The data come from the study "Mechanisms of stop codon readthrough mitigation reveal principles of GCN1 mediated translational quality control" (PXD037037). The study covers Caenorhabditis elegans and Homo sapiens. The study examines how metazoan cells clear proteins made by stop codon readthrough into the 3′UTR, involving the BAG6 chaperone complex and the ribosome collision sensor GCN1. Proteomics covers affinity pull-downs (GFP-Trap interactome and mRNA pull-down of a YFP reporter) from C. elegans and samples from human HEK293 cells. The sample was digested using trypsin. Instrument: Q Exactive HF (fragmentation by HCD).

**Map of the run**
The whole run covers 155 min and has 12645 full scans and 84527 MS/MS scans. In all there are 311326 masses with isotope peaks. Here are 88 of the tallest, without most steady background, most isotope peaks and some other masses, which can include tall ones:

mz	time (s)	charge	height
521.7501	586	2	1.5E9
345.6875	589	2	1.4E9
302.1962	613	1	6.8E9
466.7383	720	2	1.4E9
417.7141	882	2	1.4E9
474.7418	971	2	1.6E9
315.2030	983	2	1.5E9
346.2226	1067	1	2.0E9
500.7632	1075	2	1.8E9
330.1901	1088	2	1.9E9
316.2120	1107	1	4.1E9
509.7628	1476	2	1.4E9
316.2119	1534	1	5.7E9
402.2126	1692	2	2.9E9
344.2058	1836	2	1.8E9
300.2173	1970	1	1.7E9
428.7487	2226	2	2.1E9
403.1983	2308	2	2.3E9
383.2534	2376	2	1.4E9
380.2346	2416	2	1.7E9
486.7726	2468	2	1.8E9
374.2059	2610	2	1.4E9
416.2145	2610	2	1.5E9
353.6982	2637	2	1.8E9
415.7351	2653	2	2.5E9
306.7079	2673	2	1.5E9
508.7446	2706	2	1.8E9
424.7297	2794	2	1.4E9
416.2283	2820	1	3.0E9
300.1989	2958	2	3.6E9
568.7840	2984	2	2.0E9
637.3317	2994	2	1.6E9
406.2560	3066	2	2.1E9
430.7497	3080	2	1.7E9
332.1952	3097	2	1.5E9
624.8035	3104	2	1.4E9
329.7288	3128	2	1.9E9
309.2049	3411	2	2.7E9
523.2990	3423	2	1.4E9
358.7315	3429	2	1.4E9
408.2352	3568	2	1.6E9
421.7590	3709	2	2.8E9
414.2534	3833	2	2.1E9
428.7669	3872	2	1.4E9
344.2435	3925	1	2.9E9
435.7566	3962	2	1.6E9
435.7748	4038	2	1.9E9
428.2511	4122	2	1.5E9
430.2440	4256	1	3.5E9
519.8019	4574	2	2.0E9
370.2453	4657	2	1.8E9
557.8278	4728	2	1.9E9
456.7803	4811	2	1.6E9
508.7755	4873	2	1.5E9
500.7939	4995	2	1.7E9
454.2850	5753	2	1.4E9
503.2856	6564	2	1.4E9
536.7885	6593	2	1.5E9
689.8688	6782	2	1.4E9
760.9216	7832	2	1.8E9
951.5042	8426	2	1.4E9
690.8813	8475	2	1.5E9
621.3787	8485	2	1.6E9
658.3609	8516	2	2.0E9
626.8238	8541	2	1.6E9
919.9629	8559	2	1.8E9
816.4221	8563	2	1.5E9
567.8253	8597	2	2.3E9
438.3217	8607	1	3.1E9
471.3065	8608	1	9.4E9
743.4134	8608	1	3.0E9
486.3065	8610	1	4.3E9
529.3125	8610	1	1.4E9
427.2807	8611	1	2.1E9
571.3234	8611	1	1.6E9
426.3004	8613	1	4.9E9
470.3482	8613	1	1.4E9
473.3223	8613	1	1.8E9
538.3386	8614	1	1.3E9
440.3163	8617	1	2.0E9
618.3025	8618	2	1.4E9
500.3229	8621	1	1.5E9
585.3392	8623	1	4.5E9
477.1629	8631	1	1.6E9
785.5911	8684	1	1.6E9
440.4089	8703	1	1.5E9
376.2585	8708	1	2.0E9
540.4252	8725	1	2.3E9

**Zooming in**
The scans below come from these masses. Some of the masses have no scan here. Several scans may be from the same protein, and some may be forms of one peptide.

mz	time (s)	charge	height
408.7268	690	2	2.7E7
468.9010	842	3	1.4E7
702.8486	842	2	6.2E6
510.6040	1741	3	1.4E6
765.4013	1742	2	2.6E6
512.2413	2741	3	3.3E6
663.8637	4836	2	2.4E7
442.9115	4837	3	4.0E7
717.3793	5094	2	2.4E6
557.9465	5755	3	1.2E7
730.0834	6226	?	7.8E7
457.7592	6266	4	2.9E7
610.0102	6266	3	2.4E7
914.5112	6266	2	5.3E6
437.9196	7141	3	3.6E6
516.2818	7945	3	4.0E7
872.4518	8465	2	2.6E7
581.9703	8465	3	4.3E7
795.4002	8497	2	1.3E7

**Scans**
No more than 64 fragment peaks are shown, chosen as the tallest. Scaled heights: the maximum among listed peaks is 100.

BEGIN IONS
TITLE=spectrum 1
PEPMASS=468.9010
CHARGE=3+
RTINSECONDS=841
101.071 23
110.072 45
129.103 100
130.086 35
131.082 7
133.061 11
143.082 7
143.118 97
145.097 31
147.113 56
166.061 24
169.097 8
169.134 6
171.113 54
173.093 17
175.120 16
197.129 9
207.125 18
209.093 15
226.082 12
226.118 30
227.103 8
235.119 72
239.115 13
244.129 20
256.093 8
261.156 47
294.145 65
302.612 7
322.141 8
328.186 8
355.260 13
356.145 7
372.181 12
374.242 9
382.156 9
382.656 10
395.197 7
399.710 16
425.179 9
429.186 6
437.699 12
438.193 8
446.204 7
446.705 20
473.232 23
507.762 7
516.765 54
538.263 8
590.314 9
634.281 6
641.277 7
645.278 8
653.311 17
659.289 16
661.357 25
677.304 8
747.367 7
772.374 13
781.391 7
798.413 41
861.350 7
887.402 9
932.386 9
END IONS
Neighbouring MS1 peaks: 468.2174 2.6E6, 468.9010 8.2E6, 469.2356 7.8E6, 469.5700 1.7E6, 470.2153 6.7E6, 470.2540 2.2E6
Plausible peptides:
1. VASDPHHASEINK [near certain, 99%]
Ion assignments: y1+ at 147.113; y2+ at 261.156; y2++ at 131.082; y3+ at 374.242; y5+ at 590.314; y6+ at 661.357; y7+ at 798.413; y7++ at 399.710; y9++ at 516.765; y12++ at 653.311; b2+ at 171.113; y1-H2O+ at 129.103; y1-NH3+ at 130.086; y2-NH3+ at 244.129; y7-NH3+ at 781.391; y9-H2O++ at 507.762; a2+ at 143.118; int(PH-CO) at 207.125; int(PH) at 235.119; int(PHH) at 372.181; int(HASE) at 425.179; int(PHHASE) at 659.289; imm(H) at 110.072

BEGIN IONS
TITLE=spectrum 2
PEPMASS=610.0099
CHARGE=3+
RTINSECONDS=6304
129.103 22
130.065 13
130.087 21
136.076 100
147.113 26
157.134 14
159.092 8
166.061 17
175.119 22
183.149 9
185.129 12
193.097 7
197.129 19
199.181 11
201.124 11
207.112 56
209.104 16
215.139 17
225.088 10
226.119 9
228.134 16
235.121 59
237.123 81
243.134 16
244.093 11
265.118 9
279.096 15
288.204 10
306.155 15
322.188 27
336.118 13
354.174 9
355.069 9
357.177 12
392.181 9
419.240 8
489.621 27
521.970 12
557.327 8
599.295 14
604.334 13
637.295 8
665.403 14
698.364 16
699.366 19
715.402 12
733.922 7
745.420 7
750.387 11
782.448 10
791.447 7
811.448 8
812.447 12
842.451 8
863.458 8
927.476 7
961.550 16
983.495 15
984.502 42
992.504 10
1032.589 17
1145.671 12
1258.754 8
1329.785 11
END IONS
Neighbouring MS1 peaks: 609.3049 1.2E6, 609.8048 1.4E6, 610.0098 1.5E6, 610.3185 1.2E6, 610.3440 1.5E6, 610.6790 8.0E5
Plausible peptides:
1. TYPHAIIAGIDRYPLK [near certain, 99%]
Ion assignments: y1+ at 147.113; y6+ at 791.447; y8+ at 961.550; y9+ at 1032.589; y10+ at 1145.671; y11+ at 1258.754; y12+ at 1329.785; y12++ at 665.403; y13++ at 733.922; y13+++ at 489.621; y14++ at 782.448; y14+++ at 521.970; b2+ at 265.118; y1-H2O+ at 129.103; y1-NH3+ at 130.087; a2+ at 237.123; prec-NH3+++ at 604.334; int(PHA) at 306.155; int(HAI) at 322.188; int(AGID) at 357.177; int(PHAI) at 419.240; imm(Y) at 136.076

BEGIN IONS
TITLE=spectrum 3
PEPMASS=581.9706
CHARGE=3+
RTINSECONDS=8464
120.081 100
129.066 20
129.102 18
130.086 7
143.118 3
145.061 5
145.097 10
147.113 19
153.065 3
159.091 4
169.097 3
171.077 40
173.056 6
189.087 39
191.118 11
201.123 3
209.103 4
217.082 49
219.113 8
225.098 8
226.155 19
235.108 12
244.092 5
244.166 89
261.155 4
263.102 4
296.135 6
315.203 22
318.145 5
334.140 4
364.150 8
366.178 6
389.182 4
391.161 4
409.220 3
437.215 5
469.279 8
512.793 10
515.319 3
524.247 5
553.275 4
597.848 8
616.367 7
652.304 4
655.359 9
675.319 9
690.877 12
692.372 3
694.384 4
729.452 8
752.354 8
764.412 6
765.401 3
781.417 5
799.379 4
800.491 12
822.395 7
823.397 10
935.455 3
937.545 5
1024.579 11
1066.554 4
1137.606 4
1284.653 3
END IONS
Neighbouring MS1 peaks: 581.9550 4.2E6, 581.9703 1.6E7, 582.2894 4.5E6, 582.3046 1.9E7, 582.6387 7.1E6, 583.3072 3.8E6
Plausible peptides:
1. TDFADGISHALTSIAPK [near certain, 99%]
Ion assignments: y1+ at 147.113; y2+ at 244.166; y3+ at 315.203; y5+ at 515.319; y6+ at 616.367; y7+ at 729.452; y8+ at 800.491; y9+ at 937.545; y9++ at 469.279; y10+ at 1024.579; y10++ at 512.793; y12++ at 597.848; y13++ at 655.359; y14++ at 690.877; y15++ at 764.412; b2+ at 217.082; b3+ at 364.150; y1-H2O+ at 129.102; y1-NH3+ at 130.086; y2-H2O+ at 226.155; a2+ at 189.087; int(DG-CO) at 145.061; int(AP) at 169.097; int(DG) at 173.056; int(FA-CO) at 191.118; int(IS) at 201.123; int(HA) at 209.103; int(FA) at 219.113; int(SH) at 225.098; int(DF-CO) at 235.108; int(ADG) at 244.092; int(DF) at 263.102; int(SHA) at 296.135; int(DFA) at 334.140; int(FADG) at 391.161; int(ISHA) at 409.220; imm(F) at 120.081

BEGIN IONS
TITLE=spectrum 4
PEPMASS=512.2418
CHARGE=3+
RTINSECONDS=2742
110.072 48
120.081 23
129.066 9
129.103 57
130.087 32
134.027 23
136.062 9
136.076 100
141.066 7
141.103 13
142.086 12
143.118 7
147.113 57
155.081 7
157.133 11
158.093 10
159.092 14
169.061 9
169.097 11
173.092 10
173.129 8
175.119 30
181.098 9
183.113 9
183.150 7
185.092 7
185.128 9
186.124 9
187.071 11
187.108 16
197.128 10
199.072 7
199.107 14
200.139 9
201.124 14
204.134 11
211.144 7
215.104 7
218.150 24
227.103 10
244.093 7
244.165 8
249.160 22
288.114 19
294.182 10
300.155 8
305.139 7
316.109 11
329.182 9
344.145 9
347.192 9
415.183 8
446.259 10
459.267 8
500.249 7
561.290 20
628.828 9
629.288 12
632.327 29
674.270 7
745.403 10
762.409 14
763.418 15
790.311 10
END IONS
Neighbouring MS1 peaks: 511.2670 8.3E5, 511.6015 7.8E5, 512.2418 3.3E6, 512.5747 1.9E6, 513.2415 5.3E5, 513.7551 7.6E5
Plausible peptides:
1. KQ[Deamidated]DQEC[Carbamidomethyl]LADVEAK [toss-up, 50%]
2. KQDQ[Deamidated]EC[Carbamidomethyl]LADVEAK [long shot, 25%]
3. KQDQEC[Carbamidomethyl]LADVEAK selected as M+1 [long shot, 15%]
Ion assignments (top candidate): y1+ at 147.113; y2+ at 218.150; y3+ at 347.192; y4+ at 446.259; y5+ at 561.290; y6+ at 632.327; y7+ at 745.403; b6+ at 790.311; y1-H2O+ at 129.103; y1-NH3+ at 130.087; y2-H2O+ at 200.139; y2-NH3+ at 201.124; y3-H2O+ at 329.182; int(LAD) at 300.155; int(DVE) at 344.145; int(ADVE) at 415.183

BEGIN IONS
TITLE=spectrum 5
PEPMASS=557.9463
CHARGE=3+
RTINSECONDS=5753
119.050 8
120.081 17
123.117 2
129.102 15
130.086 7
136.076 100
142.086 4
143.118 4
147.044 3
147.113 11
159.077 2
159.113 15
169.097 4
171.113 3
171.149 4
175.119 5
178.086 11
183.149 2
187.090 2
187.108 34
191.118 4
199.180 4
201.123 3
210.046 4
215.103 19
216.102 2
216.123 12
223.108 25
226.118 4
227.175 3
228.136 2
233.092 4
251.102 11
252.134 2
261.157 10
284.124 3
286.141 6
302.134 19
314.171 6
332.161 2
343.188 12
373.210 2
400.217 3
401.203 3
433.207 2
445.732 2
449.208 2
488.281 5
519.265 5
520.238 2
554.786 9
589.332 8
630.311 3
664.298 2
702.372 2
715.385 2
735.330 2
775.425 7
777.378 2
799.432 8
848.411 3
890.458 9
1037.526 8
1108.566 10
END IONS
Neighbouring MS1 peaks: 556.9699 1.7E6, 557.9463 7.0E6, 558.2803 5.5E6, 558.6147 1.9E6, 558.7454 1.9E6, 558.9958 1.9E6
Plausible peptides:
1. YSVDVAFDK[Carboxymethyl]TNINK [likely, 75%]
Ion assignments: y1+ at 147.113; y2+ at 261.157; y4+ at 488.281; y5+ at 589.332; y6+ at 775.425; y7+ at 890.458; y7++ at 445.732; y8+ at 1037.526; y8++ at 519.265; y9+ at 1108.566; y9++ at 554.786; b2+ at 251.102; y1-H2O+ at 129.102; y1-NH3+ at 130.086; b2-H2O+ at 233.092; b3-H2O+ at 332.161; a2+ at 223.108; int(VA-CO) at 143.118; int(SV-CO) at 159.113; int(SV-H2O) at 169.097; int(VA) at 171.113; int(SV) at 187.108; int(VD) at 215.103; int(NI) at 228.136; int(DVA) at 286.141; int(DK[Carboxymethyl]) at 302.134; int(VDV) at 314.171; int(SVDV) at 401.203; int(DVAF) at 433.207; int(AFDK[Carboxymethyl]) at 520.238; imm(F) at 120.081; imm(Y) at 136.076

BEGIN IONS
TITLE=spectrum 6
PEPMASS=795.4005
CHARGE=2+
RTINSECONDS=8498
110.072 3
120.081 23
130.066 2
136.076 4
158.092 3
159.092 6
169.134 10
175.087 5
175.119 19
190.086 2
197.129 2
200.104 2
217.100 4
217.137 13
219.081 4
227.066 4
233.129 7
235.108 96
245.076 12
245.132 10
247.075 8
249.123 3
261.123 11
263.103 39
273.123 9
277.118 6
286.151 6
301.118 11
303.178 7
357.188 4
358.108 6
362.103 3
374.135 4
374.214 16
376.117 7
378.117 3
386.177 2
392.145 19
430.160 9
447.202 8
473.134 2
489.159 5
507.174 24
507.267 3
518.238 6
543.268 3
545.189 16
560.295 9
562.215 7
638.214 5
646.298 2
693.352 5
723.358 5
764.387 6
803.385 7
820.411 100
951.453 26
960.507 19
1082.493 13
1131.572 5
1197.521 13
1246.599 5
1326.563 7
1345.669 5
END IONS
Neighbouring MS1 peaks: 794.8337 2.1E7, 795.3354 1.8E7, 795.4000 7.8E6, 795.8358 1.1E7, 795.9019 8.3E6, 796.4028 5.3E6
Plausible peptides: no peptide assigned
Several fragments fit a peptide of similar m/z: DFEDMMPYWAQR [z=2] - y1+ at 175.119; b2+ at 263.103; y2+ at 303.178; y3+ at 374.214; b3+ at 392.145; b4+ at 507.174; y4+ at 560.295; b5+ at 638.214; y5+ at 723.358; y6+ at 820.411; y7+ at 951.453; y8+ at 1082.493; y9+ at 1197.521; y10+ at 1326.563

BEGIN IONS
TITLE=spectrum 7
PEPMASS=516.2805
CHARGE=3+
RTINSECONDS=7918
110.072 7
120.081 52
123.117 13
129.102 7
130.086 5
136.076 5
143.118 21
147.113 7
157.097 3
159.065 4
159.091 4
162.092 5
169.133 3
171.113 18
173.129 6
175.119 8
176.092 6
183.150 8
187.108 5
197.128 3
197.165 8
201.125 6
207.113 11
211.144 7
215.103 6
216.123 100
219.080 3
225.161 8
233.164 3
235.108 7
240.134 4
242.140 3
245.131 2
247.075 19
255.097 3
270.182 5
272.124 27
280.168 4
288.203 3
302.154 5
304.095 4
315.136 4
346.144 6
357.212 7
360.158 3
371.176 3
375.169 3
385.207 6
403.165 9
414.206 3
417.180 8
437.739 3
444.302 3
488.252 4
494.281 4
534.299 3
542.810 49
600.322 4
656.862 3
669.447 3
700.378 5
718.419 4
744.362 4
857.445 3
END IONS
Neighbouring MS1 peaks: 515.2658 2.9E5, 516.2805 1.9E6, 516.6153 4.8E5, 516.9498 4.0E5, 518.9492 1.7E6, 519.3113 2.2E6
Plausible peptides:
1. FSLDPLISDDRLR [near certain, 99%]
Ion assignments: y1+ at 175.119; y2+ at 288.203; y3+ at 444.302; y4++ at 280.168; y7++ at 437.739; y8++ at 494.281; y9++ at 542.810; y10++ at 600.322; y11++ at 656.862; y12++ at 700.378; b2+ at 235.108; y6-NH3+ at 744.362; y7-NH3+ at 857.445; y9-NH3++ at 534.299; a2+ at 207.113; imm(F) at 120.081

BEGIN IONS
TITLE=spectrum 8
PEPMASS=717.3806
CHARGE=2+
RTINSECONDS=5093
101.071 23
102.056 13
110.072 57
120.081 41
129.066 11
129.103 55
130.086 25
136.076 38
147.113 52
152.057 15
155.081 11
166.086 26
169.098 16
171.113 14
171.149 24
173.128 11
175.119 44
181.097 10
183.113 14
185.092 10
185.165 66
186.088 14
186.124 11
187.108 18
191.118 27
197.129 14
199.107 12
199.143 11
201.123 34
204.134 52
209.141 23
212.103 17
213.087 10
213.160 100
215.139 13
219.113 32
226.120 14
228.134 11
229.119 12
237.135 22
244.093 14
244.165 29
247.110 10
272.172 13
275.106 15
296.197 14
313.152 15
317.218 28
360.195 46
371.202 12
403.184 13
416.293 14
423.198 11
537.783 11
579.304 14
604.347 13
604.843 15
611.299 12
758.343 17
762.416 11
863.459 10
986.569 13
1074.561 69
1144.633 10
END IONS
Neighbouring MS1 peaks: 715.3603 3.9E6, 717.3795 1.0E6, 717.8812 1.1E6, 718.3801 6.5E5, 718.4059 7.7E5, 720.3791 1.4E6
Plausible peptides:
1. IVM[Oxidation]PNTSAGMVIGK [near certain, 99%]
Ion assignments: y1+ at 147.113; y2+ at 204.134; y3+ at 317.218; y6+ at 604.347; y8+ at 762.416; y9+ at 863.459; y11+ at 1074.561; y11++ at 537.783; y12++ at 611.299; b2+ at 213.160; b3+ at 360.195; y1-H2O+ at 129.103; y1-NH3+ at 130.086; y2-H2O+ at 186.124; y2-NH3+ at 187.108; y12-CH4SO++ at 579.304; b3-CH4SO+ at 296.197; a2+ at 185.165; int(PNT) at 313.152

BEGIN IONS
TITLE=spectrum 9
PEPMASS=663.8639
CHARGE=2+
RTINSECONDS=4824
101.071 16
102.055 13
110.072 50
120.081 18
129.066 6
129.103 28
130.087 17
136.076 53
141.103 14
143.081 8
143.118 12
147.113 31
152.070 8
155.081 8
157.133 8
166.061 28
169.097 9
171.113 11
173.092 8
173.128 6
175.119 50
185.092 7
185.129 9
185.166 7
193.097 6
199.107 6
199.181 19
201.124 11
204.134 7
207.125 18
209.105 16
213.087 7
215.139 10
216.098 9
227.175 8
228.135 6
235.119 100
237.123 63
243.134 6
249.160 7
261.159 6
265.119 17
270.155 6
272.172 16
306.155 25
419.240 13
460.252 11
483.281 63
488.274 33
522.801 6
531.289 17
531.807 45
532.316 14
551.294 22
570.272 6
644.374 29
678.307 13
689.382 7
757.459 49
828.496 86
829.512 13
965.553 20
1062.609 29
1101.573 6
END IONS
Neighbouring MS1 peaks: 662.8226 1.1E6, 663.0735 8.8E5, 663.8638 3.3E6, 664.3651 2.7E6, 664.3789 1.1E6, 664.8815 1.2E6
Compared with scan 2, the neutral mass is about 501.29 Da lighter. The peaks in common include scan 2's b2+. Moved by the same mass: scan 2's y8+ to 460.252 (y4+ here), y9+ to 531.289 (y5+ here), y10+ to 644.374 (y6+ here), y11+ to 757.459 (y7+ here), y12+ to 828.496 (y8+ here).
Plausible peptides:
1. TYPHAIIAGIDR [near certain, 99%]
Ion assignments: y1+ at 175.119; y4+ at 460.252; y5+ at 531.289; y6+ at 644.374; y7+ at 757.459; y8+ at 828.496; y9+ at 965.553; y9++ at 483.281; y10+ at 1062.609; y10++ at 531.807; b2+ at 265.119; b5+ at 570.272; y10-H2O++ at 522.801; a2+ at 237.123; int(AG-CO) at 101.071; int(AG) at 129.066; int(GI-CO) at 143.118; int(AI-CO) at 157.133; int(GI) at 171.113; int(AI) at 185.129; int(II-CO) at 199.181; int(PH-CO) at 207.125; int(HA) at 209.105; int(II) at 227.175; int(PH) at 235.119; int(PHA) at 306.155; int(PHAI) at 419.240; imm(H) at 110.072; imm(Y) at 136.076

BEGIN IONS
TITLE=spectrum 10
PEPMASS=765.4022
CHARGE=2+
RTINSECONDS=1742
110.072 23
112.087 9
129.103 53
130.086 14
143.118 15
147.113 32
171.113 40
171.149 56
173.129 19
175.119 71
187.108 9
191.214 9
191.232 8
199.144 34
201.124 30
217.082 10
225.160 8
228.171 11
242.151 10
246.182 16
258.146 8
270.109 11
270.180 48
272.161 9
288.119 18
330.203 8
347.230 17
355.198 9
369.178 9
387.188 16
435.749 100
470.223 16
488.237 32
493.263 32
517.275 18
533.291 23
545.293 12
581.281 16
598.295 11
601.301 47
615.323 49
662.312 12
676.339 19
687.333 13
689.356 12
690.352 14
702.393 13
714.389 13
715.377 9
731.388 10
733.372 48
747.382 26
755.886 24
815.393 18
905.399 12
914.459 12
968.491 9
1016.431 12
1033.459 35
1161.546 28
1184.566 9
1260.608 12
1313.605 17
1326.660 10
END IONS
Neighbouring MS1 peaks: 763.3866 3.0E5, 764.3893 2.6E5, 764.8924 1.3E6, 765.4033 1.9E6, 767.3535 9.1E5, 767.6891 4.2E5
Plausible peptides:
1. AVVVKQQDEGVSDR [near certain, 99%]
Ion assignments: y1+ at 175.119; y6+ at 662.312; y8+ at 905.399; y9+ at 1033.459; y10+ at 1161.546; y10++ at 581.281; y11+ at 1260.608; b2+ at 171.113; b3+ at 270.180; y9-NH3+ at 1016.431; a2+ at 143.118; imm(R-NH3) at 112.087

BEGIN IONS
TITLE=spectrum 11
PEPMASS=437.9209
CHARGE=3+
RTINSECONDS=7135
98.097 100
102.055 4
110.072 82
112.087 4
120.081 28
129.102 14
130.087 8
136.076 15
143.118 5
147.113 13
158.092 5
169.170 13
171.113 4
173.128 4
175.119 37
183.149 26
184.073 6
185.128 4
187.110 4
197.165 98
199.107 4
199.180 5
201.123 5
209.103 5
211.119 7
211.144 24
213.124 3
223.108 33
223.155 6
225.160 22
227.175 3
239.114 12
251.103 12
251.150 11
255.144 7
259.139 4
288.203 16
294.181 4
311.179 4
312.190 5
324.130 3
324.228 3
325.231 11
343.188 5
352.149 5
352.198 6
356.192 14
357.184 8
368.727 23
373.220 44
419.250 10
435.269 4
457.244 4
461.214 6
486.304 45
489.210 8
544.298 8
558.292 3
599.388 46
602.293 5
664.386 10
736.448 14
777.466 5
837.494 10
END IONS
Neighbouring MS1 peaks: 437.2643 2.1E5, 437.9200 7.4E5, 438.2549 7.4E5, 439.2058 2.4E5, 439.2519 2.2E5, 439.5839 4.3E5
Plausible peptides:
1. [Delta:H(2)C(2)]-VVSYTHLLPTR [very likely, 85%]
Ion assignments: y1+ at 175.119; y3+ at 373.220; y4+ at 486.304; y5+ at 599.388; y6+ at 736.448; y6++ at 368.727; y7+ at 837.494; y7++ at 419.250; y9++ at 544.298; b2+ at 225.160; b3+ at 312.190; b6++ at 357.184; y1-NH3+ at 158.092; y2-NH3+ at 259.139; y3-NH3+ at 356.192; b3-H2O+ at 294.181; b4-H2O+ at 457.244; b5-H2O+ at 558.292; a1+ at 98.097; a2+ at 197.165; int(PT-CO) at 171.113; int(LP-CO) at 183.149; int(VS) at 187.110; int(PT) at 199.107; int(LL-CO) at 199.180; int(TH-CO) at 211.119; int(LP) at 211.144; int(SY-CO) at 223.108; int(HL-CO) at 223.155; int(LL) at 227.175; int(TH) at 239.114; int(SY) at 251.103; int(HL) at 251.150; int(LLP) at 324.228; int(SYT) at 352.149; int(THL) at 352.198; int(SYTH) at 489.210; imm(H) at 110.072; imm(R-NH3) at 112.087; imm(Y) at 136.076

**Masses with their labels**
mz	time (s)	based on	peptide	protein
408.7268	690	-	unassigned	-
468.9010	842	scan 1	VASDPHHASEINK	nova-1
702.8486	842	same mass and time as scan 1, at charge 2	VASDPHHASEINK	nova-1
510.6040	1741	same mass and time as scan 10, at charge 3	AVVVKQQDEGVSDR	rpl-27
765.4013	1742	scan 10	AVVVKQQDEGVSDR	rpl-27
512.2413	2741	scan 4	KQ[Deamidated]DQEC[Carbamidomethyl]LADVEAK (modification uncertain)	gta-1
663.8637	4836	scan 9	TYPHAIIAGIDR	rpl-27
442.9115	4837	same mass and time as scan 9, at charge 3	TYPHAIIAGIDR	rpl-27
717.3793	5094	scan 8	IVM[Oxidation]PNTSAGMVIGK	nova-1
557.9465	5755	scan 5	YSVDVAFDK[Carboxymethyl]TNINK (uncertain)	rpl-27, if the peptide is right
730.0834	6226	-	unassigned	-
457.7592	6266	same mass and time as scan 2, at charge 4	TYPHAIIAGIDRYPLK	rpl-27
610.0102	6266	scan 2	TYPHAIIAGIDRYPLK	rpl-27
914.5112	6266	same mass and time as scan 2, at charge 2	TYPHAIIAGIDRYPLK	rpl-27
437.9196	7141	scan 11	[Delta:H(2)C(2)]-VVSYTHLLPTR	rpl-27
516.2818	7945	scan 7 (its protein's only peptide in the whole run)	FSLDPLISDDRLR	ZK858.5 (rests on one peptide)
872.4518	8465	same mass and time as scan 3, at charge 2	TDFADGISHALTSIAPK	gta-1
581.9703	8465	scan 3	TDFADGISHALTSIAPK	gta-1
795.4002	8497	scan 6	unassigned	-

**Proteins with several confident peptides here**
- Scans 1 and 8: 2 peptides of K Homology domain-containing protein (nova-1, A0A4V0ILI5). These scans cover residues 142-155 and 211-223 of its 417 residues.
- Scans 2, 9, 10 and 11: 4 peptides of Large ribosomal subunit protein eL27 (rpl-27, P91914). These scans cover residues 23-52 and 74-84 of its 136 residues. Scan 5 may belong here too.
- Scans 3 and 4: 2 peptides of Probable 4-aminobutyrate aminotransferase, mitochondrial (gta-1, Q21217). These scans cover residues 121-137 and 248-260 of its 483 residues.